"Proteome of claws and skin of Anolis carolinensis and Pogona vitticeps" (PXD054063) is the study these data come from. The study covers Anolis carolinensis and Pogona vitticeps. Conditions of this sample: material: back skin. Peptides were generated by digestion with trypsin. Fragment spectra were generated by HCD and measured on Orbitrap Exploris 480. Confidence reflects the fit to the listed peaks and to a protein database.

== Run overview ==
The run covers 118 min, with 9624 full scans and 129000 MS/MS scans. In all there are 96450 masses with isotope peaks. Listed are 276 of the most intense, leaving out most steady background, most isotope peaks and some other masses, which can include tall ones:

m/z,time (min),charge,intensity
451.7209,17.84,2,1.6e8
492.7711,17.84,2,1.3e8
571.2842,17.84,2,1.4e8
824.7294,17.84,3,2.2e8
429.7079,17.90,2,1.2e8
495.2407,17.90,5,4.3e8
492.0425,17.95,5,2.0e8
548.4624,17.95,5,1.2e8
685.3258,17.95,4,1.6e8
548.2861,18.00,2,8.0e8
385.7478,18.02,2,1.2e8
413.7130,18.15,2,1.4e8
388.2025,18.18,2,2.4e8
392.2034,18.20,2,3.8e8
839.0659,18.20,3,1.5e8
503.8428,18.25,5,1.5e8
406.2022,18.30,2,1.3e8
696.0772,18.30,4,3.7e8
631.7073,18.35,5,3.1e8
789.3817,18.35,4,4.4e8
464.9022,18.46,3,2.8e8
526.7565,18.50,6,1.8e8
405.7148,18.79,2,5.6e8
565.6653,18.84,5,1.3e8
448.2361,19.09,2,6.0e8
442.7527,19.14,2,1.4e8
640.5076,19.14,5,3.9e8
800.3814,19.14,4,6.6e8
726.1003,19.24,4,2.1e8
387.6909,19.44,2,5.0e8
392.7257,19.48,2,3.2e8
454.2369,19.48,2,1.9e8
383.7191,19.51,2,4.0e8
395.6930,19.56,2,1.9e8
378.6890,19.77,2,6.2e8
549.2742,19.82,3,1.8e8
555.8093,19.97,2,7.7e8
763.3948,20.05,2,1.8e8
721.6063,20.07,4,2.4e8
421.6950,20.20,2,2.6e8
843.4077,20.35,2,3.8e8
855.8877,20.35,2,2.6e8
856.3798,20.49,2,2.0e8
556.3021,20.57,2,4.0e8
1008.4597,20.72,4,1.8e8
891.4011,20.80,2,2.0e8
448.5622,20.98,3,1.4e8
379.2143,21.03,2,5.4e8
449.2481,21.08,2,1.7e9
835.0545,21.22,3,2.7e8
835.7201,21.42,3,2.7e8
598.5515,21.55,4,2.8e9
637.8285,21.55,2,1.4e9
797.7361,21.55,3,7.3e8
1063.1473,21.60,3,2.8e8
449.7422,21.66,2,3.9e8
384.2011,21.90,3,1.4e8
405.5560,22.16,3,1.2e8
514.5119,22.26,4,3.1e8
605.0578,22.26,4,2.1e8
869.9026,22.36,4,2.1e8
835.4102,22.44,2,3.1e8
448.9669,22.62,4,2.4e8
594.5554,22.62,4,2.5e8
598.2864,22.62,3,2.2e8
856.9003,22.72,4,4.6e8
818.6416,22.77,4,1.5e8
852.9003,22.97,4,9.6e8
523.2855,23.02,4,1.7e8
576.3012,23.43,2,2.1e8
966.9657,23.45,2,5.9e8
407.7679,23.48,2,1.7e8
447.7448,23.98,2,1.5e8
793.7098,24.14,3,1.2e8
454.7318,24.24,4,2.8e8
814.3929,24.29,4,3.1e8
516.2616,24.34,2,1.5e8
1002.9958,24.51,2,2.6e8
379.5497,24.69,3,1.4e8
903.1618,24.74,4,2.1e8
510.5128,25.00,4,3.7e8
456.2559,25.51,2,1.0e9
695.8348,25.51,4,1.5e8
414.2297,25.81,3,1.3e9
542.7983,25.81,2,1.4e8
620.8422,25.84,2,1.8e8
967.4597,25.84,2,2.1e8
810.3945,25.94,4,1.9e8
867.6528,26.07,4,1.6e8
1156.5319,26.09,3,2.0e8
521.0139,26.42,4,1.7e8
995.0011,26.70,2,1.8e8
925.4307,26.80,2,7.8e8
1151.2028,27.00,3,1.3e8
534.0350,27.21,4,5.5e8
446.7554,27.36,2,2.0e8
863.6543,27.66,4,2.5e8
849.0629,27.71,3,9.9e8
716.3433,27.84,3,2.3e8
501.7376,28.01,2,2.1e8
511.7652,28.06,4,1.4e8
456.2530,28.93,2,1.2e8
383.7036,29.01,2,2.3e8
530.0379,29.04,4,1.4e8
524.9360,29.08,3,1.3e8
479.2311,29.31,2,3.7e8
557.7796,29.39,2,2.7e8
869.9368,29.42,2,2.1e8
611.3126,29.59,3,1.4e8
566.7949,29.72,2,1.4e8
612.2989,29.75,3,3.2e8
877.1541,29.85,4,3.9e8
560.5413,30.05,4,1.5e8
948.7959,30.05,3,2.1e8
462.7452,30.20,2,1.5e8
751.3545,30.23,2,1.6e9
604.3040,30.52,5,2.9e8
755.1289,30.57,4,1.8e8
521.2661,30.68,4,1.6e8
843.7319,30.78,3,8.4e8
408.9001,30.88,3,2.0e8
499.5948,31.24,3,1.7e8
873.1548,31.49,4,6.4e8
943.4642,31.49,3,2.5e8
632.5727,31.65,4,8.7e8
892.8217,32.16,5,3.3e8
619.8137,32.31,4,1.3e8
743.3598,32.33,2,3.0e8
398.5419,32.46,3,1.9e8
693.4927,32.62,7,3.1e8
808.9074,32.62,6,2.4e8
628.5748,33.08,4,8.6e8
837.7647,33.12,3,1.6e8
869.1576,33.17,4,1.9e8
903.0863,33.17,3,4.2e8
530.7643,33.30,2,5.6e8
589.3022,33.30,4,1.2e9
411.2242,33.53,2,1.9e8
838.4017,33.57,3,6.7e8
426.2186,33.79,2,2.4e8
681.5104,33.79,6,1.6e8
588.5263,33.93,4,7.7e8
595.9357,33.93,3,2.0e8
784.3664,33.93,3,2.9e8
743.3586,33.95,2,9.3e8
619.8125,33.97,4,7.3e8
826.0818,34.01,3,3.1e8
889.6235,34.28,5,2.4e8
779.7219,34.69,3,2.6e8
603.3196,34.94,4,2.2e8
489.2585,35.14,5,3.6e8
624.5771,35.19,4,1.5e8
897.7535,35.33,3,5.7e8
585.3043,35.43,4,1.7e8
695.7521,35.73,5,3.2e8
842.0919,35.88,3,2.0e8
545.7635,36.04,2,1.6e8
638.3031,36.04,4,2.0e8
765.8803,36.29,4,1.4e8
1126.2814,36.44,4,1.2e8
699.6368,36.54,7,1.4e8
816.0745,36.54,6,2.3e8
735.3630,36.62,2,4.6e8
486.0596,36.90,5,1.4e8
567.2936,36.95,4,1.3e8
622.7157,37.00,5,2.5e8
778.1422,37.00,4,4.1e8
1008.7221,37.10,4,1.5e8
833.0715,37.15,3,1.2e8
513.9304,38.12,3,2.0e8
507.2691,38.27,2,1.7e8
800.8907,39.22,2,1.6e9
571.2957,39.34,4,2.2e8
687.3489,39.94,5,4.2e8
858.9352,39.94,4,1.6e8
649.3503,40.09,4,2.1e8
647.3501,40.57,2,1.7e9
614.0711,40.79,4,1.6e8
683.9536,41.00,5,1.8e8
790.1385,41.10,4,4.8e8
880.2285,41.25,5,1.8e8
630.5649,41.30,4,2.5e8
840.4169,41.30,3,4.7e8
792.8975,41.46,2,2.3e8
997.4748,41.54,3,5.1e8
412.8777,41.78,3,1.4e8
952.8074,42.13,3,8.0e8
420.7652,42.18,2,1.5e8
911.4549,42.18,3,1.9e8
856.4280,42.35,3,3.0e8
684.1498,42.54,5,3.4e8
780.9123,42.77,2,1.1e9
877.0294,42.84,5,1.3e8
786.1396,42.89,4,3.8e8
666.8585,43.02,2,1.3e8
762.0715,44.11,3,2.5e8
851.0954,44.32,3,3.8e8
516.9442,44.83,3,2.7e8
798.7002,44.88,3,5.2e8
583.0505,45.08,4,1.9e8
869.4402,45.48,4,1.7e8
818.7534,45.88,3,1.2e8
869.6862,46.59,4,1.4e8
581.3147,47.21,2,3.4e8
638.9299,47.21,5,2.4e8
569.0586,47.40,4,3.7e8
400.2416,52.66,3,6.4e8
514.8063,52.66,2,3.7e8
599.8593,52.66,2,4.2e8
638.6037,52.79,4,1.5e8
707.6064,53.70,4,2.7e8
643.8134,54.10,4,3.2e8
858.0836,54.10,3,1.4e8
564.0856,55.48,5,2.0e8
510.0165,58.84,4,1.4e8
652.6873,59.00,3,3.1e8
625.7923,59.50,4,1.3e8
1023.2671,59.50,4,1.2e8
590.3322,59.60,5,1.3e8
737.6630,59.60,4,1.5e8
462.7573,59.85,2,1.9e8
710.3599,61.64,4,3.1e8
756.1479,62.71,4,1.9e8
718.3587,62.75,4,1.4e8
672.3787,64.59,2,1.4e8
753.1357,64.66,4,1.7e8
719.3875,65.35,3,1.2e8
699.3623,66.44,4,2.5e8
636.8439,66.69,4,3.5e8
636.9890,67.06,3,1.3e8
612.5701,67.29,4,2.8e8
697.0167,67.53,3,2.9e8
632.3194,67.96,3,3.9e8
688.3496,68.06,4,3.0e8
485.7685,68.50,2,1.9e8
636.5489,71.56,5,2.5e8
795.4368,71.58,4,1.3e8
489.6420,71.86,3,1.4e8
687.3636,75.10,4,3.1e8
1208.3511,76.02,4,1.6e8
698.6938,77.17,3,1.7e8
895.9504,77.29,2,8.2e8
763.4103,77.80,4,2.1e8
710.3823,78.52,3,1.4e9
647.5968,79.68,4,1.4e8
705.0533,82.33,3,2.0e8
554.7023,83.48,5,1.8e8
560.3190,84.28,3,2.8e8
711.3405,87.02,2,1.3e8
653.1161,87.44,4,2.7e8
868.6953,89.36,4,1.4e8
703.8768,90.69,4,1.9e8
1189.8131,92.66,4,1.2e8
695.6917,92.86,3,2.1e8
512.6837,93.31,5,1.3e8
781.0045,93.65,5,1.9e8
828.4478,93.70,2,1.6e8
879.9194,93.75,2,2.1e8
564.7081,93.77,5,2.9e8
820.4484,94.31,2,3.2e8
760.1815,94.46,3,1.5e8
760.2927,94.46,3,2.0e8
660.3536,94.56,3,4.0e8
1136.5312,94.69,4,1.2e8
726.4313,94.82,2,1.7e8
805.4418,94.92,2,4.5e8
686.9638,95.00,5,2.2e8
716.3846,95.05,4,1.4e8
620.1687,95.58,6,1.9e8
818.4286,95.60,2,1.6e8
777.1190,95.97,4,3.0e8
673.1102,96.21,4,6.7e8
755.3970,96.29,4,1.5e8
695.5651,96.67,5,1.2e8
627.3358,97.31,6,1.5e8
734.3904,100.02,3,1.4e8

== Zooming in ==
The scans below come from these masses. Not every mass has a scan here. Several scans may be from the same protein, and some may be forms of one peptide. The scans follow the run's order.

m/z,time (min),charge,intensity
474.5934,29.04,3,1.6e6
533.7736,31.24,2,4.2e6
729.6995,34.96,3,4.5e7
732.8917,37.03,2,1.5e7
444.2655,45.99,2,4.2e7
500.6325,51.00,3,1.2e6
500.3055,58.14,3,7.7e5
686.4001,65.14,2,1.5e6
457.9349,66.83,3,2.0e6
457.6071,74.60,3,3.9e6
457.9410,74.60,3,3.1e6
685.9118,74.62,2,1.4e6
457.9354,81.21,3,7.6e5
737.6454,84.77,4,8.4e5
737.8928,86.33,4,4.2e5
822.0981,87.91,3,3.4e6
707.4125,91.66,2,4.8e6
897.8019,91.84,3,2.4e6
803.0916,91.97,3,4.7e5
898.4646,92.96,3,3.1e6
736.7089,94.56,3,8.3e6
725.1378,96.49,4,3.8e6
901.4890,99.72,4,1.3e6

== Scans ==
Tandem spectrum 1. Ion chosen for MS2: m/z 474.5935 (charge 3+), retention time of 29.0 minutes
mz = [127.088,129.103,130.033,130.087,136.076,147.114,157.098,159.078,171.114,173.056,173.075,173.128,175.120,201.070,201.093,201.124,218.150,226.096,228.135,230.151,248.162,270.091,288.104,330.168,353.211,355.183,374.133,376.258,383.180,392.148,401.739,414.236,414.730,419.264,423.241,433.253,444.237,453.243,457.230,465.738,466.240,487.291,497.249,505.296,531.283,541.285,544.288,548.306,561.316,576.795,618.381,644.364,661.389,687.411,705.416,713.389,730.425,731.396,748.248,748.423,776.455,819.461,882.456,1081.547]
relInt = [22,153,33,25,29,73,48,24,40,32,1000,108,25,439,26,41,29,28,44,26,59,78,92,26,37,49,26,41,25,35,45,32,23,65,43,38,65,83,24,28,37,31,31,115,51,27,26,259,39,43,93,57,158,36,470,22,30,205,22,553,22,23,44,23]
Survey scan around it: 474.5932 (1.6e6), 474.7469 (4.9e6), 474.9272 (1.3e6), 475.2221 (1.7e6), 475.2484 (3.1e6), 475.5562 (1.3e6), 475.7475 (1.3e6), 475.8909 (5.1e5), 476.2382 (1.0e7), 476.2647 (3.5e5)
Likeliest peptide: IGVAAQNC[Carbamidomethyl]YKVAK (very likely)
From: Triosephosphate isomerase (TPI1, A0A6J0UKQ9)
Peak assignments: y1-18 = 129.103, y1 = 147.114, y7 = 882.456, y10(2+) = 576.795, y2-17 = 201.124, b2 = 171.114, y8-17(2+) = 497.249, y2 = 218.150, immonium Y = 136.076, y9(2+) = 541.285, y1-17 = 130.087, y9 = 1081.547

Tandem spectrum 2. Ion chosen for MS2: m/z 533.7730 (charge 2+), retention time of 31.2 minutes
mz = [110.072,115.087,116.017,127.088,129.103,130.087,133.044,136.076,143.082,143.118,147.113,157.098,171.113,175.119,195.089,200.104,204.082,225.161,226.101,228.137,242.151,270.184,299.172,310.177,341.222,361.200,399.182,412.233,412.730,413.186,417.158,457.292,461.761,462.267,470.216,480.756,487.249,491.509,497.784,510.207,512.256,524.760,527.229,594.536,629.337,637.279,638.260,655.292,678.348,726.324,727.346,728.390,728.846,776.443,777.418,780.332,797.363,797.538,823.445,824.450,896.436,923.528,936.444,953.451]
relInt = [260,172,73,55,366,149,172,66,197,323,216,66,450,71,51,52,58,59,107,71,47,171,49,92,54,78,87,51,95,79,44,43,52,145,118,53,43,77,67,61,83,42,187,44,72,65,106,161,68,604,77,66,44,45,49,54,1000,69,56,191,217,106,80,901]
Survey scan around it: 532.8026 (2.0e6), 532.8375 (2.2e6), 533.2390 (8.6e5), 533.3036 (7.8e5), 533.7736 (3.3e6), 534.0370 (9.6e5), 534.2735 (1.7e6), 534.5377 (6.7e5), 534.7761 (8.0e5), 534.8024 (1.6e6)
Against scan 1, the neutral mass is about 355.23 Da lighter. The peaks in common include scan 1's b2 and y1. Moved by the same mass, divided by the ion's charge: that scan's y7 to 527.229 (y4 here), y9 to 726.324 (y6 here), y10(2+) to 399.182 (y7(2+) here).
Likeliest peptide: IGVAAQNCYK (near certain)
From: Triosephosphate isomerase (TPI1, A0A6J0UKQ9)
Peak assignments: y7 = 797.363, y9 = 953.451, y6 = 726.324, b2 = 171.113, y1-18 = 129.103, a2 = 143.118, y8 = 896.436, y1 = 147.113, internal AA = 143.082, y4 = 527.229, internal AA-28 = 115.087, b3 = 270.184, y5 = 655.292, y1-17 = 130.087, y5-17 = 638.260, y2 = 310.177, y7(2+) = 399.182, y3 = 413.186, immonium Y = 136.076, internal GV = 157.098, y4-17 = 510.207, y7-17 = 780.332, b4 = 341.222, internal AQ = 200.104, internal GVAA = 299.172, internal VAA = 242.151, internal AQNC = 417.158, prec-18(2+) = 524.760

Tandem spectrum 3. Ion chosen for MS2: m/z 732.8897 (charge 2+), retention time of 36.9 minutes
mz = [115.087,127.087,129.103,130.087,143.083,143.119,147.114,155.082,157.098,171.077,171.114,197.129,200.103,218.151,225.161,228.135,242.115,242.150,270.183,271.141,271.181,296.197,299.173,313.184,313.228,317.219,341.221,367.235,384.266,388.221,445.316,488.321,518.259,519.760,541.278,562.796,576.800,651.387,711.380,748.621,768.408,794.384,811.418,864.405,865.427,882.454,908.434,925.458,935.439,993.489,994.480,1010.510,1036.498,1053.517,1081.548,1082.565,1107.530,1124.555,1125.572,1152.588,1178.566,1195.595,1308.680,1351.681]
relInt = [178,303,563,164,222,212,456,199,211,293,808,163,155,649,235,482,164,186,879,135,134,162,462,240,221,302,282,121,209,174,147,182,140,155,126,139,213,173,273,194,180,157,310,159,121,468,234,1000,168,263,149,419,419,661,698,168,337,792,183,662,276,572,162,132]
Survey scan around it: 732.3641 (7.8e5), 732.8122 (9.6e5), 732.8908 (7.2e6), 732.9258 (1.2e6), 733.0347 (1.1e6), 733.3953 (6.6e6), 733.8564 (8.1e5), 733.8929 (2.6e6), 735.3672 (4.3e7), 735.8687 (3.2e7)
Compared with scan 1, this peptide measures about 43.01 Da heavier. Recurring here: that scan's b2, y1 and y2. Moved by the same mass: scan 1's y7 to 925.458, y9 to 1124.555.
Likeliest peptide: IGVAAQNC[Carbamidomethyl]YK[Carbamyl]VAK (very likely)
From: Triosephosphate isomerase (TPI1, A0A6J0UKQ9)
Peak assignments: y7 = 925.458, b3 = 270.183, b2 = 171.114, y9 = 1124.555, y8 = 1053.517, y2 = 218.151, y10 = 1195.595, y1-18 = 129.103, internal GVA = 228.135, internal GVAA = 299.173, y1 = 147.114, y8-17 = 1036.498, y9-17 = 1107.530, y6 = 811.418, y3 = 317.219, b4 = 341.221, y10-17 = 1178.566, y7-17 = 908.434, internal AA = 143.083, a2 = 143.119, internal GV = 157.098, internal VAA = 242.150, y4 = 488.321, internal AA-28 = 115.087, y5 = 651.387, y1-17 = 130.087, y6-17 = 794.384, internal AQ = 200.103, internal AAQ = 271.141, y12 = 1351.681

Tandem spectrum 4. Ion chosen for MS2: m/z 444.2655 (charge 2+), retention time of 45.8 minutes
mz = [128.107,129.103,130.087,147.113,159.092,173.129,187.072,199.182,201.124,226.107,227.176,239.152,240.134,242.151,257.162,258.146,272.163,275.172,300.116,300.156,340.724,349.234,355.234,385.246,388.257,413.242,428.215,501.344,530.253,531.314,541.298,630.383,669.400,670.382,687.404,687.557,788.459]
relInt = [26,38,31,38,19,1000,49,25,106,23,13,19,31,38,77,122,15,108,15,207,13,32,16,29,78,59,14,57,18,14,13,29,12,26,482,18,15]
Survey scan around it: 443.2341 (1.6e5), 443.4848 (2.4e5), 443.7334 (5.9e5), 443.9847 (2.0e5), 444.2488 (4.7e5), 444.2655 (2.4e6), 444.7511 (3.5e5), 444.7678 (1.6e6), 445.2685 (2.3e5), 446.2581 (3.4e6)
Likeliest peptide: SLGELIQK (very likely)
From: Triosephosphate isomerase (TPI1, A0A6J0UKQ9)
Peak assignments: a2 = 173.129, y6 = 687.404, internal LGE = 300.156, b3 = 258.146, y2 = 275.172, b2 = 201.124, y3 = 388.257, y2-18 = 257.162, internal LGEL = 413.242, y4 = 501.344, internal GE = 187.072, y1-18 = 129.103, y1 = 147.113, internal IQ = 242.151, b3-18 = 240.134, y1-17 = 130.087, y5 = 630.383, y6-17 = 670.382, internal LI-28 = 199.182, internal LIQ = 355.234, internal LI = 227.176, y6-18 = 669.400

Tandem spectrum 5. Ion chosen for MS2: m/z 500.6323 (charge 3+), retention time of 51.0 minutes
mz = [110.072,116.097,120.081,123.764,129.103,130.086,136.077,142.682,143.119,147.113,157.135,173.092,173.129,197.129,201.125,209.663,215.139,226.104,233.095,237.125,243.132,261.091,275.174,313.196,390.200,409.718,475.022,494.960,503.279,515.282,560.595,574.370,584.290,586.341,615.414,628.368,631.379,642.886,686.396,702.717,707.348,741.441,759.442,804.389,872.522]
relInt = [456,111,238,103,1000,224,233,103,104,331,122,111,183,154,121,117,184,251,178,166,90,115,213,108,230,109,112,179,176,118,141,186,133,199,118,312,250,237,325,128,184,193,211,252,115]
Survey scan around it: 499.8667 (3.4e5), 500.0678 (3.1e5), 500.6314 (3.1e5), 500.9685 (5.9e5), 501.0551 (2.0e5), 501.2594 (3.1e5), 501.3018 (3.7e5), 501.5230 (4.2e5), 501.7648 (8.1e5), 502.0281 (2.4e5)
Likeliest peptide: KSLGELIQKLN[Deamidated]GAK (near certain)
From: Triosephosphate isomerase (TPI1, A0A6J0UKQ9)
Peak assignments: y1-18 = 129.103, y1 = 147.113, y13(2+) = 686.396, b6 = 628.368, y6 = 631.379, y12(2+) = 642.886, y4 = 390.200, y1-17 = 130.086, y3 = 275.174, y7 = 759.442, y11(2+) = 586.341, prec-17(3+) = 494.960, y5 = 503.279, y2-17 = 201.125, b5 = 515.282, y8 = 872.522

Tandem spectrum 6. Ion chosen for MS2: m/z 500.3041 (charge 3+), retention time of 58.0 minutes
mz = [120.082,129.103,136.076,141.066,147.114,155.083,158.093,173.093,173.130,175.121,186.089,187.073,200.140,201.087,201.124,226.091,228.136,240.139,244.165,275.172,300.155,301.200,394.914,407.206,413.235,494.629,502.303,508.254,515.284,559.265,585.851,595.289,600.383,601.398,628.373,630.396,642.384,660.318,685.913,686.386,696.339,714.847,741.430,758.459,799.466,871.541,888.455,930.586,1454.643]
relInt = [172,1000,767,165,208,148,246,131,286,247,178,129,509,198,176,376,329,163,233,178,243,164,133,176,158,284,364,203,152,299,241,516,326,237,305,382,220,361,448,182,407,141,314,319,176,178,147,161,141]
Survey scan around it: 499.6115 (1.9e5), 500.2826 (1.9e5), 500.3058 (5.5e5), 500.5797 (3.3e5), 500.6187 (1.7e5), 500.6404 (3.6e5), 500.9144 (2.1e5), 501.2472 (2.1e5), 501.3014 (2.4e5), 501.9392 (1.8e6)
Against scan 5, the neutral mass is about 0.98 Da lighter. Shared peaks include scan 5's b5, b6, y1 and y3. Shifted by that mass, divided by the ion's charge: that scan's y5 to 502.303, y6 to 630.396, y7 to 758.459, y8 to 871.541, y11(2+) to 585.851.
Likeliest peptide: KSLGELIQKLNGAK (near certain)
From: Triosephosphate isomerase (TPI1, A0A6J0UKQ9)
Peak assignments: y1-18 = 129.103, y2-18 = 200.140, y13(2+) = 685.913, y6 = 630.396, y5 = 502.303, y7 = 758.459, y7-17 = 741.430, b6 = 628.373, prec-17(3+) = 494.629, internal LGE = 300.155, y11(2+) = 585.851, y12(2+) = 642.384, y1 = 147.114, y8 = 871.541, y3 = 275.172, y2-17 = 201.124, b5 = 515.284

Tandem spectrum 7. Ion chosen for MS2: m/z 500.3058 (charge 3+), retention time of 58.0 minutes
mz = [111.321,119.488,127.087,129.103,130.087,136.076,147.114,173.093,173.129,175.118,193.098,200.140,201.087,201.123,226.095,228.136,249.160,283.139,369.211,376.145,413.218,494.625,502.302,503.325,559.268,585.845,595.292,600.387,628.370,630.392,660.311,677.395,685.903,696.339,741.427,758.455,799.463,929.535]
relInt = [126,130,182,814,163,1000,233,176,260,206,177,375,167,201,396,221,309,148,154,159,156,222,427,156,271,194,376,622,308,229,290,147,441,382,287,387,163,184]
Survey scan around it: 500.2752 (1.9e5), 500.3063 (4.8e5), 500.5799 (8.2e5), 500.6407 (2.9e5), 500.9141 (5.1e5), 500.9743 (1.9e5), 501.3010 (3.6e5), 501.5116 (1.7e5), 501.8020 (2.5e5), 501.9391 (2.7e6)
Same precursor as scan 6 and at about the same time. Recurring here: scan 6's b6, y1, y5, y6, y7, y11(2+) and y13(2+).
Likeliest peptide: KSLGELIQKLNGAK (near certain)
From: Triosephosphate isomerase (TPI1, A0A6J0UKQ9)
Peak assignments: y1-18 = 129.103, y13(2+) = 685.903, y5 = 502.302, y7 = 758.455, y2-18 = 200.140, b6 = 628.370, y7-17 = 741.427, y1 = 147.114, y6 = 630.392, prec-17(3+) = 494.625, y2-17 = 201.123, y11(2+) = 585.845, y1-17 = 130.087, b4-17 = 369.211, y13-17(2+) = 677.395

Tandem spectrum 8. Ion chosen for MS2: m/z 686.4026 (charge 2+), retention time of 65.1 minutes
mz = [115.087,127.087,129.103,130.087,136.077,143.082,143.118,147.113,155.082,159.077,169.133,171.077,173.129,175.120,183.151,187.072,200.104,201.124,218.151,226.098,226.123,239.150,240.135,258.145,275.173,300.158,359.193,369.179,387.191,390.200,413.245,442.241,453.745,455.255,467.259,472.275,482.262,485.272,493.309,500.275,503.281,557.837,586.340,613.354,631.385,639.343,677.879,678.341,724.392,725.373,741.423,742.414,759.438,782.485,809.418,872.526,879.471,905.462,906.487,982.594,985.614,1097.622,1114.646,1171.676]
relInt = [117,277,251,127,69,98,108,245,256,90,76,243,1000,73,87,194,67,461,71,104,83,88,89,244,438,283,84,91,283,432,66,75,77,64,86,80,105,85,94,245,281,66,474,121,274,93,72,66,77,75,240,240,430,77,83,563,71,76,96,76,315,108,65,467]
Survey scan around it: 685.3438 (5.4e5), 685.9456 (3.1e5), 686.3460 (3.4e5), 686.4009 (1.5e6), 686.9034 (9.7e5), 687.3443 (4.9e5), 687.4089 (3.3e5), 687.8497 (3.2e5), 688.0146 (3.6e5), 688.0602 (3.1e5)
Compared with scan 5, the neutral mass is about 128.08 Da lighter. Recurring here: that scan's y1, y3, y4, y5, y6, y7, y8 and y11(2+). Moved by the same mass: scan 5's b5 to 387.191 (b4 here), b6 to 500.275 (b5 here).
Likeliest peptide: SLGELIQKLN[Deamidated]GAK (near certain)
From: Triosephosphate isomerase (TPI1, A0A6J0UKQ9)
Peak assignments: a2 = 173.129, y8 = 872.526, y11(2+) = 586.340, y11 = 1171.676, b2 = 201.124, y3 = 275.173, y4 = 390.200, y7 = 759.438, y9 = 985.614, b4 = 387.191, internal LGE = 300.158, y5 = 503.281, y6 = 631.385, y1-18 = 129.103, b5 = 500.275, y1 = 147.113, b3 = 258.145, b7 = 741.423, y7-17 = 742.414, internal GE = 187.072, y1-17 = 130.087, b6 = 613.354, b10 = 1097.622, b5-18 = 482.262, y9(2+) = 493.309, b4-18 = 369.179, internal GE-28 = 159.077, b3-18 = 240.135, internal QKLN[Deamidated] = 485.272, a4 = 359.193, b7-17 = 724.392, b9 = 982.594, prec-17(2+) = 677.879, y2 = 218.151, internal LGEL = 413.245, y10(2+) = 557.837, y10 = 1114.646

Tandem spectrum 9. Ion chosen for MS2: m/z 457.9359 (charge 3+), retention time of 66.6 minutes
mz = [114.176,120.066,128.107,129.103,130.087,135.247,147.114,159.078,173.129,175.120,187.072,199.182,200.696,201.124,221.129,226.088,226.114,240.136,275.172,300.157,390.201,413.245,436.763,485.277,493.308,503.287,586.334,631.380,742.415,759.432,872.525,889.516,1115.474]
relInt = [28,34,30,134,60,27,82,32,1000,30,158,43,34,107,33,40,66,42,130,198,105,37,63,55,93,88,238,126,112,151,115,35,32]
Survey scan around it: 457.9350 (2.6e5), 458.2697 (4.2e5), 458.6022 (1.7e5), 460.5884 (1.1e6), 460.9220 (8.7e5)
Same neutral mass as scan 8, in a different charge state, but 2 min later. The peaks in common include that scan's y3, y4, y5, y6, y7, y8, y9(2+) and y11(2+).
Likeliest peptide: SLGELIQKLN[Deamidated]GAK (near certain)
From: Triosephosphate isomerase (TPI1, A0A6J0UKQ9)
Peak assignments: a2 = 173.129, y11(2+) = 586.334, internal LGE = 300.157, internal GE = 187.072, y7 = 759.432, y1-18 = 129.103, y3 = 275.172, y6 = 631.380, y8 = 872.525, y7-17 = 742.415, b2 = 201.124, y4 = 390.201, y9(2+) = 493.308, y5 = 503.287, y1 = 147.114, y8(2+) = 436.763, y1-17 = 130.087, internal QKLN[Deamidated] = 485.277, b3-18 = 240.136, internal LGEL = 413.245, internal GE-28 = 159.078

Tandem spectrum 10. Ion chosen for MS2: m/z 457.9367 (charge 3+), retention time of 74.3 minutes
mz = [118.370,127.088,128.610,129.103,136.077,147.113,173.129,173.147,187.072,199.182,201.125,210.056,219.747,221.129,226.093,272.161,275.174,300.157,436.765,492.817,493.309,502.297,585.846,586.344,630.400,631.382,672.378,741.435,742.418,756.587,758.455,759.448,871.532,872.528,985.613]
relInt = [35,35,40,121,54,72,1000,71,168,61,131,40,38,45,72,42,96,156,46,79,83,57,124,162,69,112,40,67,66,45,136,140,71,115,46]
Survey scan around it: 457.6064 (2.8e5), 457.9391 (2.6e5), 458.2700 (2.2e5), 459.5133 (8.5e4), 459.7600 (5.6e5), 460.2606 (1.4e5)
Same neutral mass as scan 8, at another charge, but 9 min later. Recurring here: that scan's y1, y3, y6, y7, y8, y9, y9(2+) and y11(2+).
Likeliest peptide: SLGELIQKLN[Deamidated]GAK (likely); or SLGELIQ[Deamidated]KLNGAK (long shot)
Positional isomers that this scan does not fully resolve.
From: Triosephosphate isomerase (TPI1, A0A6J0UKQ9)
Peak assignments, assuming the first: a2 = 173.129, internal GE = 187.072, y11(2+) = 586.344, internal LGE = 300.157, y7 = 759.448, b2 = 201.125, y1-18 = 129.103, y8 = 872.528, y6 = 631.382, y3 = 275.174, y9(2+) = 493.309, y1 = 147.113, y7-17 = 742.418, y8(2+) = 436.765, y9 = 985.613

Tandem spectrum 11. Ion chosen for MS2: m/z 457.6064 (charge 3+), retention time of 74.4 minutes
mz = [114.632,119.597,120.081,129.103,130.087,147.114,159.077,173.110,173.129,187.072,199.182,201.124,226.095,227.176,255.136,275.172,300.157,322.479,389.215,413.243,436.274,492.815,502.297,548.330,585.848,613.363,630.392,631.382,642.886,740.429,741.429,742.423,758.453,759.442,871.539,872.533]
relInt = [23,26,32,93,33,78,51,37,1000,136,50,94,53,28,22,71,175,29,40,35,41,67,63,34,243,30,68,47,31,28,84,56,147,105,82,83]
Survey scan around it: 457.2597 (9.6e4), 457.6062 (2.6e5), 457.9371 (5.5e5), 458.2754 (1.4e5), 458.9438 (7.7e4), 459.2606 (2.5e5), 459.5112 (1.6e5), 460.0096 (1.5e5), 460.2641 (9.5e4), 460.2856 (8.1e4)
Against scan 9, this peptide measures about 0.99 Da lighter. Recurring here: scan 9's b2, y1 and y3. Moved by the same mass: that scan's y4 to 389.215, y5 to 502.297, y6 to 630.392, y7 to 758.453, y8 to 871.539.
Likeliest peptide: SLGELIQKLNGAK (near certain)
From: Triosephosphate isomerase (TPI1, A0A6J0UKQ9)
Peak assignments: a2 = 173.129, y11(2+) = 585.848, internal LGE = 300.157, y7 = 758.453, internal GE = 187.072, b2 = 201.124, y1-18 = 129.103, y7-17 = 741.429, y8 = 871.539, y1 = 147.114, y3 = 275.172, y6 = 630.392, y9(2+) = 492.815, y5 = 502.297, internal GE-28 = 159.077, internal LI-28 = 199.182, y8(2+) = 436.274, y4 = 389.215, internal LGEL = 413.243, y10-18(2+) = 548.330, y1-17 = 130.087, b6 = 613.363, internal LI = 227.176

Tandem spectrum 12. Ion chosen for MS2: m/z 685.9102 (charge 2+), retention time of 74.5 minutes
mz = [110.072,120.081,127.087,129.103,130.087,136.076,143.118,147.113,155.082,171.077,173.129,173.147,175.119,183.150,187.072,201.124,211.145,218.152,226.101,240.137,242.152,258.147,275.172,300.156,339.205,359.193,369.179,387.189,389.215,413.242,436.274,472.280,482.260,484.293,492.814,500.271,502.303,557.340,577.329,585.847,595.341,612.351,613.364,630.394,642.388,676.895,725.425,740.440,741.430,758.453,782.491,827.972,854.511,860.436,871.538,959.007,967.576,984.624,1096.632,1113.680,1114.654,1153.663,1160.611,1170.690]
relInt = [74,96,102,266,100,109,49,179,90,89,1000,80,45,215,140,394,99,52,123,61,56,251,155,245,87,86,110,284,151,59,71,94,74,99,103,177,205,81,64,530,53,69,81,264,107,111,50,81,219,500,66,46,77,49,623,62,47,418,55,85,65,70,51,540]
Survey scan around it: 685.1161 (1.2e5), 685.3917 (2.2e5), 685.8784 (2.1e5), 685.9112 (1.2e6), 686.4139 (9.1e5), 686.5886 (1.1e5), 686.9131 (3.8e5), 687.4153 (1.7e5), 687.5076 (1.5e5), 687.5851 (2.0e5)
Same neutral mass as scan 11, in a different charge state and at about the same time. The peaks in common include that scan's y4, y5, y6, y7, y8, y8(2+), y9(2+) and y11(2+).
Likeliest peptide: SLGELIQKLNGAK (near certain)
From: Triosephosphate isomerase (TPI1, A0A6J0UKQ9)
Peak assignments: a2 = 173.129, y8 = 871.538, y11 = 1170.690, y11(2+) = 585.847, y7 = 758.453, y9 = 984.624, b2 = 201.124, b4 = 387.189, y1-18 = 129.103, y6 = 630.394, b3 = 258.147, internal LGE = 300.156, y7-17 = 741.430, y5 = 502.303, y1 = 147.113, b5 = 500.271, y3 = 275.172, y4 = 389.215, internal GE = 187.072, prec-18(2+) = 676.895, b4-18 = 369.179, y12(2+) = 642.388, y9(2+) = 492.814, y1-17 = 130.087, y9-17(2+) = 484.293, a5 = 472.280, a4 = 359.193, y10 = 1113.680, b6 = 613.364, y10(2+) = 557.340, y8-17 = 854.511, b5-18 = 482.260, y8(2+) = 436.274, b11 = 1153.663, b11(2+) = 577.329, b3-18 = 240.137, internal LGEL = 413.242, internal IQ = 242.152, b10 = 1096.632, b6-18 = 595.341, y2 = 218.152

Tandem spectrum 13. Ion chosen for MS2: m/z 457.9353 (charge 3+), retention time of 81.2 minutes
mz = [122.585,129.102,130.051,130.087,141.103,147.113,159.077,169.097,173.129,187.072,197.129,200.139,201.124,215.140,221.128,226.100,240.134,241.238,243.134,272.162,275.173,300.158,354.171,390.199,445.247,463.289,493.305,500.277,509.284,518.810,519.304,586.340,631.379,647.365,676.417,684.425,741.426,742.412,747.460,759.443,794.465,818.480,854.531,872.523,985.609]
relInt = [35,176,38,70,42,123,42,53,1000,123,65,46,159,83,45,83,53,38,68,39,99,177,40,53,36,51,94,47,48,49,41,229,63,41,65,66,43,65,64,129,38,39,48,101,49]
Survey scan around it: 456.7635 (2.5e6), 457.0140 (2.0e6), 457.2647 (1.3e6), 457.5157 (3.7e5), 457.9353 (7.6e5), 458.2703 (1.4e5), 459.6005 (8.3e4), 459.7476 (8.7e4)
The same precursor as scan 9, but 15 min later. The peaks in common include scan 9's y1, y3, y4, y6, y7, y8, y9(2+) and y11(2+).
Likeliest peptide: SLGELIQKLN[Deamidated]GAK (near certain)
From: Triosephosphate isomerase (TPI1, A0A6J0UKQ9)
Peak assignments: a2 = 173.129, y11(2+) = 586.340, internal LGE = 300.158, y1-18 = 129.102, b2 = 201.124, y7 = 759.443, y1 = 147.113, internal GE = 187.072, y8 = 872.523, y3 = 275.173, y9(2+) = 493.305, internal EL-28 = 215.140, y1-17 = 130.087, internal EL = 243.134, y7-17 = 742.412, y6 = 631.379, b3-18 = 240.134, y4 = 390.199, y9 = 985.609, b5 = 500.277, y2-18 = 200.139, b7 = 741.426, internal GE-28 = 159.077

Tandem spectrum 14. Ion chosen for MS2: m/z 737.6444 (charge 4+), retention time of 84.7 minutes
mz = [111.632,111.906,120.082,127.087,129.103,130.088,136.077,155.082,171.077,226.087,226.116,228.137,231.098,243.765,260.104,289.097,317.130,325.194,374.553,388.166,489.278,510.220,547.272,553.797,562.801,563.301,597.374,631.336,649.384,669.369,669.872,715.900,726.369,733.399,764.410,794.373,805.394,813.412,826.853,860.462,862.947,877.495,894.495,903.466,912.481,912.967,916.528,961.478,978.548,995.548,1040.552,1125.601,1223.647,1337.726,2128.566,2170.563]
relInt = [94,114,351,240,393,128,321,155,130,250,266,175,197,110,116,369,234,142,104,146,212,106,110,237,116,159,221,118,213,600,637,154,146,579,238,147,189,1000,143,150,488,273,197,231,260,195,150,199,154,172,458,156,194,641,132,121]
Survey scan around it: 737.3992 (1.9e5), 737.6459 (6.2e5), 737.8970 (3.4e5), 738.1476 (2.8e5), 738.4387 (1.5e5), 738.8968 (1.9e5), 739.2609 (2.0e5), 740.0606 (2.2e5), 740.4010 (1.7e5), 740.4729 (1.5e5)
Likeliest peptide: LNGAKIPAETEVVC[Carbamidomethyl]GAPSIYLDFARQK (near certain)
From: Triosephosphate isomerase (TPI1, A0A6J0UKQ9)
Peak assignments: y14(2+) = 813.412, y11 = 1337.726, y11(2+) isotope = 669.872, y11(2+) = 669.369, y13(2+) = 733.399, y15(2+) = 862.947, y8 = 1040.552, y1-18 = 129.103, internal C[Carbamidomethyl]GA = 289.097, immonium F = 120.082, immonium Y = 136.077, y7 = 877.495, y16(2+) = 912.481, y6 = 764.410, b11-18(2+) = 553.797, internal VC[Carbamidomethyl]G = 317.130, y16-18(2+) = 903.466, b6 = 597.374, y5 = 649.384, b10-18(2+) = 489.278, internal ET = 231.098, b9 = 894.495, b12 = 1223.647, b2 = 228.137, b10 = 995.548, b11(2+) isotope = 563.301, y7-17 = 860.462, internal VC[Carbamidomethyl]GA = 388.166, y5(2+) = 325.194, y1-17 = 130.088, b11(2+) = 562.801

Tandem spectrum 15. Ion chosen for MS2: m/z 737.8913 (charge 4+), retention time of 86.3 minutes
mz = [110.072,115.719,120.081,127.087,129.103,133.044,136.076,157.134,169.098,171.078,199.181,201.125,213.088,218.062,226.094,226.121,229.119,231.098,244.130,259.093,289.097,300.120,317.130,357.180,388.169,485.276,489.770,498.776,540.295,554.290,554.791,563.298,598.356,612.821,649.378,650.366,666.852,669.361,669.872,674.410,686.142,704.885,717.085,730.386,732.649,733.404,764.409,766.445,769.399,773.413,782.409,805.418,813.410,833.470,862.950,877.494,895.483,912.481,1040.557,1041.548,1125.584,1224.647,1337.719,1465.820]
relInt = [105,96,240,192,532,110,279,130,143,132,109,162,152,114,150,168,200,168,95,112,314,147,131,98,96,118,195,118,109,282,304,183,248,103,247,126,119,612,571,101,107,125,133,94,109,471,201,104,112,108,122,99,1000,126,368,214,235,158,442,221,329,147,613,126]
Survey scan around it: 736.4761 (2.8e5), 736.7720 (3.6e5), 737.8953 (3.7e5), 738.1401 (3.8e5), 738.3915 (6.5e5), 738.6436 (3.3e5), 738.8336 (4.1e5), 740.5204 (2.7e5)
Compared with scan 14, this peptide measures about 0.99 Da heavier. Recurring here: that scan's y7, y8, y11, y11(2+), y13(2+), y14(2+), y15(2+) and y16(2+). Moved by the same mass, divided by the ion's charge: scan 14's b2 to 229.119, b6 to 598.356, b9 to 895.483, b11(2+) to 563.298, b12 to 1224.647.
Likeliest peptide: LN[Deamidated]GAKIPAETEVVC[Carbamidomethyl]GAPSIYLDFARQK (near certain)
From: Triosephosphate isomerase (TPI1, A0A6J0UKQ9)
Peak assignments: y14(2+) = 813.410, y11 = 1337.719, y11(2+) = 669.361, y1-18 = 129.103, y13(2+) = 733.404, y8 = 1040.557, y15(2+) = 862.950, b11 = 1125.584, internal C[Carbamidomethyl]GA = 289.097, b11-18(2+) isotope = 554.791, b11-18(2+) = 554.290, immonium Y = 136.076, b6 = 598.356, y5 = 649.378, immonium F = 120.081, b9 = 895.483, y7 = 877.494, y6 = 764.409, b2 = 229.119, b10-18(2+) = 489.770, b11(2+) = 563.298, internal ET = 231.098, internal GAP = 226.121, a2 = 201.125, y16(2+) = 912.481, internal ET-18 = 213.088, b12 = 1224.647, internal PA = 169.098, internal VC[Carbamidomethyl]G = 317.130, y12(2+) = 704.885, b5 = 485.276, b10(2+) = 498.776, internal C[Carbamidomethyl]G = 218.062, immonium C(cam) = 133.044, b8 = 766.445, b12(2+) = 612.821, b4 = 357.180, internal VC[Carbamidomethyl]GA = 388.169

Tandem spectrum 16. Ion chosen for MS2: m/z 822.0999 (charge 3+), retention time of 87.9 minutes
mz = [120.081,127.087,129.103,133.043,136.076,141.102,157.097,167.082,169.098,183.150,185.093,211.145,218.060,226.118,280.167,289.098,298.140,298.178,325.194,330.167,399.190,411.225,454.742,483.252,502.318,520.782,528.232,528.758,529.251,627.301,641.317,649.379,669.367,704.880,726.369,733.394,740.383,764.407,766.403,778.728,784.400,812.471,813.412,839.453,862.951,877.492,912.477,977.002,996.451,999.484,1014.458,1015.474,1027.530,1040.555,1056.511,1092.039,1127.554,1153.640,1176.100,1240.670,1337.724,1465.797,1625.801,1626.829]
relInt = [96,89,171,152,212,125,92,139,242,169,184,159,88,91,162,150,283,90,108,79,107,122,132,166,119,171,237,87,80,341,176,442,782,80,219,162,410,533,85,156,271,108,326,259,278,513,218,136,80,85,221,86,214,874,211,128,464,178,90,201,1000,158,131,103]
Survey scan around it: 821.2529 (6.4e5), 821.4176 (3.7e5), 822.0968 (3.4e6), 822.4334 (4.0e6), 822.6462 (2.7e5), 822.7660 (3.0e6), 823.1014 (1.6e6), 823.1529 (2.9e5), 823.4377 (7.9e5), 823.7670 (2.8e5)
Relative to scan 14, this peptide measures about 483.27 Da lighter. Recurring here: that scan's y7, y8, y11, y11(2+), y13(2+), y14(2+), y15(2+) and y16(2+). Shifted by that mass: scan 14's b9 to 411.225 (b4 here), b12 to 740.383 (b7 here).
Likeliest peptide: IPAETEVVC[Carbamidomethyl]GAPSIYLDFARQK (very likely)
From: Triosephosphate isomerase (TPI1, A0A6J0UKQ9)
Peak assignments: y11 = 1337.724, y8 = 1040.555, y11(2+) = 669.367, y6 = 764.407, y7 = 877.492, b11 = 1127.554, y5 = 649.379, b7 = 740.383, internal PAETEV = 627.301, y14(2+) = 813.412, internal PAE = 298.140, y15(2+) = 862.951, y21(3+) = 784.400, b8 = 839.453, internal PA = 169.098, internal PAETE = 528.232, y16(2+) = 912.477, y18(2+) = 1027.530, immonium Y = 136.076, b10 = 1056.511, y10 = 1240.670, internal PS = 185.093, y9 = 1153.640, b6 = 641.317, y1-18 = 129.103, y8(2+) = 520.782, a2 = 183.150, internal PSI-18 = 280.167, y13(2+) = 733.394, b2 = 211.145, y13 = 1465.797, immonium C(cam) = 133.043, internal C[Carbamidomethyl]GA = 289.098, internal PS-18 = 167.082, y17(2+) = 977.002, y14 = 1625.801, y19(2+) = 1092.039, internal PA-28 = 141.102, b4 = 411.225, y5(2+) = 325.194, internal PAET = 399.190, immonium F = 120.081, internal PS-28 = 157.097, internal GAP = 226.118, internal PSI = 298.178, y21(2+) = 1176.100, internal C[Carbamidomethyl]G = 218.060, b9 = 999.484, y12(2+) = 704.880, internal TEV = 330.167

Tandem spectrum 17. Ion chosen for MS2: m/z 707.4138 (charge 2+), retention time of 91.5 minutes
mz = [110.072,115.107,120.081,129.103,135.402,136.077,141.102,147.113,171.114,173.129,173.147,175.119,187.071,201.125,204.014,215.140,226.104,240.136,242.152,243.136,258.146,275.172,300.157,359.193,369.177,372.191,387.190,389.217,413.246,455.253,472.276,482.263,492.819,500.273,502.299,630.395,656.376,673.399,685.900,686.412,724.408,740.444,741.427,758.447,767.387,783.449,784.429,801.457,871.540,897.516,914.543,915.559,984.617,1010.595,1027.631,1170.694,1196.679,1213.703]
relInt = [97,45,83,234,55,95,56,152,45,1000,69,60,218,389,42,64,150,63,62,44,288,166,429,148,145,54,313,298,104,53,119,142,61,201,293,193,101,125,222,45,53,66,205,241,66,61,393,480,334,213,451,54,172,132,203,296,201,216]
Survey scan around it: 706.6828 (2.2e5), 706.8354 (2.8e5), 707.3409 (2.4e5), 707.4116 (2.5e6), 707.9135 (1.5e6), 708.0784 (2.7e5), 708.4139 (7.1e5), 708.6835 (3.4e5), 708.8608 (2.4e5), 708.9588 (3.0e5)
Against scan 12, the neutral mass is about 43.01 Da heavier. Shared peaks include scan 12's b2, b3, b4, b5, y1, y3, y4 and y5. Moved by the same mass: that scan's b11 to 1196.679, y6 to 673.399, y7 to 801.457, y8 to 914.543, y9 to 1027.631.
Likeliest peptide: SLGELIQK[Carbamyl]LNGAK (very likely)
From: Triosephosphate isomerase (TPI1, A0A6J0UKQ9)
Peak assignments: a2 = 173.129, y7 = 801.457, y8 = 914.543, internal LGE = 300.157, y7-17 = 784.429, b2 = 201.125, b4 = 387.190, y4 = 389.217, y5 = 502.299, b3 = 258.146, y1-18 = 129.103, internal GE = 187.071, y11 = 1213.703, y8-17 = 897.516, b7 = 741.427, y9 = 1027.631, b5 = 500.273, b11 = 1196.679, y3 = 275.172, y1 = 147.113, a4 = 359.193, b4-18 = 369.177, b5-18 = 482.263, y9-17 = 1010.595, y6 = 673.399, a5 = 472.276, y6-17 = 656.376, internal EL-28 = 215.140, b3-18 = 240.136, internal IQ = 242.152, y4-17 = 372.191, internal LG = 171.114, internal EL = 243.136

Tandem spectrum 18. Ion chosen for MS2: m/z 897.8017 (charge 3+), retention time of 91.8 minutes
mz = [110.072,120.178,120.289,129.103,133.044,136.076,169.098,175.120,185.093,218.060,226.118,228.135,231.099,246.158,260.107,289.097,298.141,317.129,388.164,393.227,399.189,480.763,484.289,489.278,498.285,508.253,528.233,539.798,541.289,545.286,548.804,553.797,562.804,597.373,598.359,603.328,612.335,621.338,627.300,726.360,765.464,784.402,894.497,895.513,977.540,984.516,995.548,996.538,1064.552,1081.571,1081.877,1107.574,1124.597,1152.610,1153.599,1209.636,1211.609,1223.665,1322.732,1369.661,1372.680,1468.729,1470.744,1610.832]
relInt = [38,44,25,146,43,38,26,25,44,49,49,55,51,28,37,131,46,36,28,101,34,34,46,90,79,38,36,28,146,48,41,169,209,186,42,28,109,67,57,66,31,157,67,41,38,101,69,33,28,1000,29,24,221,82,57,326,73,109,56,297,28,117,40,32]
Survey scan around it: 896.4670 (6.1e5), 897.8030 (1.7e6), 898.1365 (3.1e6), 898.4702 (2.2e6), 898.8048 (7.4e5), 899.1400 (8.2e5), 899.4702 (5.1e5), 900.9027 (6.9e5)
Relative to scan 14, this peptide measures about 256.17 Da lighter. The peaks in common include that scan's b2, b6, b10, b11(2+) and b12. Shifted by that mass: that scan's y5 to 393.227 (y3 here), y6 to 508.253 (y4 here), y7 to 621.338 (y5 here), y8 to 784.402 (y6 here), y11 to 1081.571 (y9 here).
Likeliest peptide: LNGAKIPAETEVVC[Carbamidomethyl]GAPSIYLDFAR (near certain)
From: Triosephosphate isomerase (TPI1, A0A6J0UKQ9)
Peak assignments: y9 = 1081.571, y11 = 1209.636, y12 = 1369.661, b11 = 1124.597, b11(2+) = 562.804, b6 = 597.373, b11-18(2+) = 553.797, y6 = 784.402, y9(2+) = 541.289, internal C[Carbamidomethyl]GA = 289.097, y13 = 1468.729, b12 = 1223.665, b12(2+) = 612.335, y8 = 984.516, y3 = 393.227, b10-18(2+) = 489.278, y10 = 1152.610, b10(2+) = 498.285, b10 = 995.548, y5 = 621.338, y13-17(2+) = 726.360, internal PAETEV = 627.300, b13 = 1322.732, b2 = 228.135, internal ET = 231.099, internal GAP = 226.118, internal C[Carbamidomethyl]G = 218.060, internal PAE = 298.141, b5 = 484.289, internal PS = 185.093, immonium C(cam) = 133.044, y4 = 508.253, b10-18 = 977.540, immonium Y = 136.076, internal VC[Carbamidomethyl] = 260.107, internal VC[Carbamidomethyl]G = 317.129, internal PAETE = 528.233, internal PAET = 399.189, b16 = 1610.832, b8 = 765.464, y5-18 = 603.328, y9-17 = 1064.552, y2 = 246.158, internal VC[Carbamidomethyl]GA = 388.164, internal PA = 169.098, y1 = 175.120, b11-17 = 1107.574

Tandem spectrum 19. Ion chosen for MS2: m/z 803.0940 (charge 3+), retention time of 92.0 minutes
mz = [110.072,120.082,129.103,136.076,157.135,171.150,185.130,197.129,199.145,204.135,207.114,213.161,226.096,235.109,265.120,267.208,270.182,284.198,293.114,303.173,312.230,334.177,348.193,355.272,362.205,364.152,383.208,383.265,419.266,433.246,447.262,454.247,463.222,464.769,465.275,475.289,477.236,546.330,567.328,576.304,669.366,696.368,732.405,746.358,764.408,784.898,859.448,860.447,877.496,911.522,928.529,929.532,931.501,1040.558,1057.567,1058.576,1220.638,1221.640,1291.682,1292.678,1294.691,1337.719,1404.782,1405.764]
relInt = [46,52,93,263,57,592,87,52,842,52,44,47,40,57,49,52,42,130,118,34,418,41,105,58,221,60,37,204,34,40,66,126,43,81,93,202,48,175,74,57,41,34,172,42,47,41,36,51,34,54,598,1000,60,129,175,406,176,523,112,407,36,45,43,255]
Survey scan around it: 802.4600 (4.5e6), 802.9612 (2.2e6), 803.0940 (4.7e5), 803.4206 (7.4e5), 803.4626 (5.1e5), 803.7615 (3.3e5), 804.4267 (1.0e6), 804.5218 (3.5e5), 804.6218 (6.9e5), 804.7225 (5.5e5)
Compared with scan 16, the neutral mass is about 57.02 Da lighter. Shared peaks include scan 16's y6, y7, y8, y11 and y11(2+). Shifted by that mass, divided by the ion's charge: that scan's y14(2+) to 784.898.
Likeliest peptide: IPAETEVVCGAPSIYLDFARQK (toss-up)
From: Triosephosphate isomerase (TPI1, A0A6J0UKQ9), if the peptide is right
Peak assignments: immonium Y = 136.076, y8 = 1040.558, y1-18 = 129.103, immonium F = 120.082, y6 = 764.408, y11 = 1337.719, y11(2+) = 669.366, y14(2+) = 784.898, y7 = 877.496, y12-17(2+) = 696.368

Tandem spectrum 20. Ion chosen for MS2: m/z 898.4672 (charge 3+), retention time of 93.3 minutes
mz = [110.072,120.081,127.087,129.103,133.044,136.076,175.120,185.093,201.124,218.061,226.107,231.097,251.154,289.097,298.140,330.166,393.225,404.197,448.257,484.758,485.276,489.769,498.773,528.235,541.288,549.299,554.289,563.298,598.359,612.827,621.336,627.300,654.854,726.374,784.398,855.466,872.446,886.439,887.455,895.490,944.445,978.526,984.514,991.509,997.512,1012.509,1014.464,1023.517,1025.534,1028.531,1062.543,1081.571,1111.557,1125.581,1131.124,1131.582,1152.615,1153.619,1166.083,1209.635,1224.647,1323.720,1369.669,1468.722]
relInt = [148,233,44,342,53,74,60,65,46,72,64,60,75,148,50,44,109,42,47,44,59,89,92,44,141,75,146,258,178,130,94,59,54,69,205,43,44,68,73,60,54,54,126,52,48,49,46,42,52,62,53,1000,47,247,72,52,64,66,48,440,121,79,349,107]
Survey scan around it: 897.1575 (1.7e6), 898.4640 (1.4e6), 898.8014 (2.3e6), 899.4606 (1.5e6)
Likeliest peptide: LN[Deamidated]GAKIPAETEVVC[Carbamidomethyl]GAPSIYLDFAR at M+1 (very likely)
From: Triosephosphate isomerase (TPI1, A0A6J0UKQ9)
Peak assignments: y9 = 1081.571, y11 = 1209.635, y12 = 1369.669, b11(2+) = 563.298, b11 = 1125.581, immonium F = 120.081, y6 = 784.398, b6 = 598.359, internal C[Carbamidomethyl]GA = 289.097, b11-18(2+) = 554.289, y9(2+) = 541.288, b12(2+) = 612.827, y8 = 984.514, b12 = 1224.647, y3 = 393.225, y13 = 1468.722, y5 = 621.336, b10(2+) = 498.773, b10-18(2+) = 489.769, b13 = 1323.720, immonium Y = 136.076, internal C[Carbamidomethyl]G = 218.061, y10 isotope = 1153.619, internal PS = 185.093, y10 = 1152.615, y1 = 175.120, internal ET = 231.097, b9 = 895.490, b5 = 485.276, internal PAETEV = 627.300, b10-18 = 978.526, immonium C(cam) = 133.044, internal PAE = 298.140, a2 = 201.124, internal TEV = 330.166, internal PAETE = 528.235

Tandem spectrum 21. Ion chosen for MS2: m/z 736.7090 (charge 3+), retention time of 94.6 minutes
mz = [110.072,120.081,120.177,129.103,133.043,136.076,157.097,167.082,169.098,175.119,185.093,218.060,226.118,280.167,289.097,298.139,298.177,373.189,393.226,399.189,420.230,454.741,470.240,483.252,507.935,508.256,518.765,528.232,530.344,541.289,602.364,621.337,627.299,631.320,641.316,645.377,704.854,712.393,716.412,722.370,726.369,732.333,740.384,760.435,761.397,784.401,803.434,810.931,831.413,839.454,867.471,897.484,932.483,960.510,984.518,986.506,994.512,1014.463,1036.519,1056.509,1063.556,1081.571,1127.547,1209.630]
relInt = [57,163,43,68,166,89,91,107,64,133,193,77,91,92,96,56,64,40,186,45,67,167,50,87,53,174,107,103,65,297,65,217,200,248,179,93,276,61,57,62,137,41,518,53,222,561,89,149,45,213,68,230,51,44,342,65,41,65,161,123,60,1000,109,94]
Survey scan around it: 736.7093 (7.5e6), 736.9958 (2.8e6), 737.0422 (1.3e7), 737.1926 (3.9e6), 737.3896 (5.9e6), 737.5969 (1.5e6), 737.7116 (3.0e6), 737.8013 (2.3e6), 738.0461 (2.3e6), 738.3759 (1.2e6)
Relative to scan 16, this peptide measures about 256.17 Da lighter. Shared peaks include scan 16's b6, b7, b8, b10 and b11. Moved by the same mass, divided by the ion's charge: that scan's y9 to 897.484 (y7 here), y10 to 984.518 (y8 here), y11 to 1081.571 (y9 here), y11(2+) to 541.289 (y9(2+) here), y13 to 1209.630 (y11 here).
Likeliest peptide: IPAETEVVC[Carbamidomethyl]GAPSIYLDFAR (near certain)
From: Triosephosphate isomerase (TPI1, A0A6J0UKQ9)
Peak assignments: y9 = 1081.571, y6 = 784.401, b7 = 740.384, y8 = 984.518, y9(2+) = 541.289, y7 = 897.484, y5 = 621.337, b8 = 839.454, internal PAETEV = 627.299, internal PS = 185.093, y3 = 393.226, b6 = 641.316, y4 = 508.256, immonium C(cam) = 133.043, immonium F = 120.081, y1 = 175.119, b10 = 1056.509, b11 = 1127.547, internal PS-18 = 167.082, internal PAETE = 528.232, internal C[Carbamidomethyl]GA = 289.097, y11 = 1209.630, internal PSI-18 = 280.167, internal PS-28 = 157.097, internal GAP = 226.118, immonium Y = 136.076, internal C[Carbamidomethyl]G = 218.060, internal PA = 169.098, internal PSI = 298.177, b7-18 = 722.370, a7 = 712.393, y9-18 = 1063.556, internal PAE = 298.139, internal PAET = 399.189

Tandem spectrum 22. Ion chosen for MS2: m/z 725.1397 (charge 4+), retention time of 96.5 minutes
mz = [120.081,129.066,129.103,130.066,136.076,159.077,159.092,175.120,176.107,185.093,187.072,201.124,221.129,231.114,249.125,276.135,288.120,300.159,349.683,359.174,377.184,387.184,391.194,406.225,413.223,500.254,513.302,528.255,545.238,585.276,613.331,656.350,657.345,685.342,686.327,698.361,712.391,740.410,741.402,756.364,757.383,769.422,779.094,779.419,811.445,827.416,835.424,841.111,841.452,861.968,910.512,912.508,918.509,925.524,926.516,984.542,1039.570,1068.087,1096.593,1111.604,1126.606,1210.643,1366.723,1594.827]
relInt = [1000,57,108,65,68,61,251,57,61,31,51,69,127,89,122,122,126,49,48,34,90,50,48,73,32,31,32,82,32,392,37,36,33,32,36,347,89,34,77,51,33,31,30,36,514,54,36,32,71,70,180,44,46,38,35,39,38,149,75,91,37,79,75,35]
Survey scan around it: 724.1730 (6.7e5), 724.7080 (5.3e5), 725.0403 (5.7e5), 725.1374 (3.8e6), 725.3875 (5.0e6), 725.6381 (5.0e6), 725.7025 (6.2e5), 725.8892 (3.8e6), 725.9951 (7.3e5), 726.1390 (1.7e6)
Likeliest peptide: GAFTGEISPAMIKDIGVNWVILGHSER (very likely)
From: Triosephosphate isomerase (TPI1, A0A6J0UKQ9)
Peak assignments: immonium F = 120.081, y7 = 811.445, y5 = 585.276, y6 = 698.361, immonium W = 159.092, y8 = 910.512, y19(2+) = 1068.087, internal FT-28 = 221.129, internal TGE = 288.120, internal FT = 249.125, b3 = 276.135, y20(2+) = 1111.604, b4 = 377.184, y19(3+) = 712.391, internal FT-18 = 231.114, y4 = 528.255, y10 = 1210.643, y20(3+) = 741.402, y12 = 1366.723, y9 = 1096.593, y7(2+) = 406.225, y23(3+) isotope = 841.452, y15(2+) = 861.968, internal IS = 201.124, internal TG = 159.077, b2 = 129.066, y1 = 175.120, internal GE = 187.072, y6(2+) = 349.683, y3 = 391.194, y16(2+) = 918.509, b17-18(2+) = 835.424, y17(3+) = 656.350, y14 = 1594.827, b4-18 = 359.174, y13(2+) = 740.410, b15-18(2+) = 757.383, b6-18 = 545.238, y23(3+) = 841.111, internal PAMI = 413.223, internal SP = 185.093, y21(3+) = 779.094

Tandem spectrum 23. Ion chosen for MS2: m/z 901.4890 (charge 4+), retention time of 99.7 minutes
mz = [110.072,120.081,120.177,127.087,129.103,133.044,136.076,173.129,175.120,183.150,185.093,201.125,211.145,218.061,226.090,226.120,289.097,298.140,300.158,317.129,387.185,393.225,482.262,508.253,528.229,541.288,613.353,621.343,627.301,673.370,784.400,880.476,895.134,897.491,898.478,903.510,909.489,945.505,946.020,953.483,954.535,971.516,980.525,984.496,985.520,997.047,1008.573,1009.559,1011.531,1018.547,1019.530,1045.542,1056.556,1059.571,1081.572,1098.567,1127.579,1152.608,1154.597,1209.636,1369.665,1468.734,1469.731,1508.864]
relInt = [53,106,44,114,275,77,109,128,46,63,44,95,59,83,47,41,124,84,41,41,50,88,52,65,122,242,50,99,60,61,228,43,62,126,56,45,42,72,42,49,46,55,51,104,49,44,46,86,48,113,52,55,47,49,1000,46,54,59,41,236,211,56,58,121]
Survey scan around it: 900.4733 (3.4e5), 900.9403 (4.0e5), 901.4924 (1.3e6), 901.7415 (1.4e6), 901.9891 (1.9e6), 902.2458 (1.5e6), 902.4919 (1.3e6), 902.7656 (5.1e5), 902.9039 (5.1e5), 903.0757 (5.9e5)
Relative to scan 18, this peptide measures about 911.54 Da heavier. The peaks in common include that scan's y5, y6, y9, y9(2+), y10, y11, y12 and y13.
Likeliest peptide: SLGELIQK[Carbamyl]LNGAKIPAETEVVC[Carbamidomethyl]GAPSIYLDFAR (toss-up); or SLGELIQKLNGAK[Carbamyl]IPAETEVVC[Carbamidomethyl]GAPSIYLDFAR (long shot)
Positional isomers that this scan does not fully resolve.
From: Triosephosphate isomerase (TPI1, A0A6J0UKQ9)
Peak assignments, assuming the first: y9 = 1081.572, y9(2+) = 541.288, y11 = 1209.636, y6 = 784.400, y12 = 1369.665, a2 = 173.129, y7 = 897.491, internal C[Carbamidomethyl]GA = 289.097, internal PAETE = 528.229, b14 = 1508.864, b19(2+) = 1018.547, immonium Y = 136.076, immonium F = 120.081, y5 = 621.343, b2 = 201.125, y3 = 393.225, b19-18(2+) = 1009.559, internal PAE = 298.140, internal C[Carbamidomethyl]G = 218.061, immonium C(cam) = 133.044, y4 = 508.253, internal IP-28 = 183.150, internal PAETEV = 627.301, y10 = 1152.608, internal IP = 211.145, y13 isotope = 1469.731, y13 = 1468.734, b5-18 = 482.262, b4 = 387.185, b6 = 613.353, b20-17(2+) = 1059.571, y1 = 175.120, b9-17 = 1008.573, b17(2+) = 903.510, internal PS = 185.093, internal VC[Carbamidomethyl]G = 317.129, internal GAP = 226.120, internal LGE = 300.158

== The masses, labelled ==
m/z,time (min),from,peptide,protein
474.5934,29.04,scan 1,IGVAAQNC[Carbamidomethyl]YKVAK,TPI1
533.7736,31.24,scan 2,IGVAAQNCYK,TPI1
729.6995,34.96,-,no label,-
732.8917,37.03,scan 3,IGVAAQNC[Carbamidomethyl]YK[Carbamyl]VAK,TPI1
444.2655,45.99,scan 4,SLGELIQK,TPI1
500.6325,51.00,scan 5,KSLGELIQKLN[Deamidated]GAK,TPI1
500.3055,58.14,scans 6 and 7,KSLGELIQKLNGAK,TPI1
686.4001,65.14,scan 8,SLGELIQKLN[Deamidated]GAK,TPI1
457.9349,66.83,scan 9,SLGELIQKLN[Deamidated]GAK,TPI1
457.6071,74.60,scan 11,SLGELIQKLNGAK,TPI1
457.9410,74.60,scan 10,SLGELIQKLN[Deamidated]GAK (site uncertain),TPI1
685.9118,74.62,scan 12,SLGELIQKLNGAK,TPI1
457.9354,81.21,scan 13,SLGELIQKLN[Deamidated]GAK,TPI1
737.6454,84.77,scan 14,LNGAKIPAETEVVC[Carbamidomethyl]GAPSIYLDFARQK,TPI1
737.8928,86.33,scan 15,LN[Deamidated]GAKIPAETEVVC[Carbamidomethyl]GAPSIYLDFARQK,TPI1
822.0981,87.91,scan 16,IPAETEVVC[Carbamidomethyl]GAPSIYLDFARQK,TPI1
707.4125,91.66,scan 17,SLGELIQK[Carbamyl]LNGAK,TPI1
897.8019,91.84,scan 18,LNGAKIPAETEVVC[Carbamidomethyl]GAPSIYLDFAR,TPI1
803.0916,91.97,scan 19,IPAETEVVCGAPSIYLDFARQK (uncertain),"TPI1, if the peptide is right"
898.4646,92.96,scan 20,LN[Deamidated]GAKIPAETEVVC[Carbamidomethyl]GAPSIYLDFAR at M+1,TPI1
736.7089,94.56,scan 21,IPAETEVVC[Carbamidomethyl]GAPSIYLDFAR,TPI1
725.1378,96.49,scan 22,GAFTGEISPAMIKDIGVNWVILGHSER,TPI1
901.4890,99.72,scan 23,SLGELIQK[Carbamyl]LNGAKIPAETEVVC[Carbamidomethyl]GAPSIYLDFAR (site uncertain),TPI1

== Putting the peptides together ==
- Scans 1, 2, 3, 4, 5, 6, 7, 8, 9, 10, 11, 12, 13, 14, 15, 16, 17, 18, 20, 21, 22 and 23: 11 peptides of Triosephosphate isomerase (TPI1, A0A6J0UKQ9). These scans cover residues 19-54 and 59-98 of its 248 residues. Scan 19 may belong here too.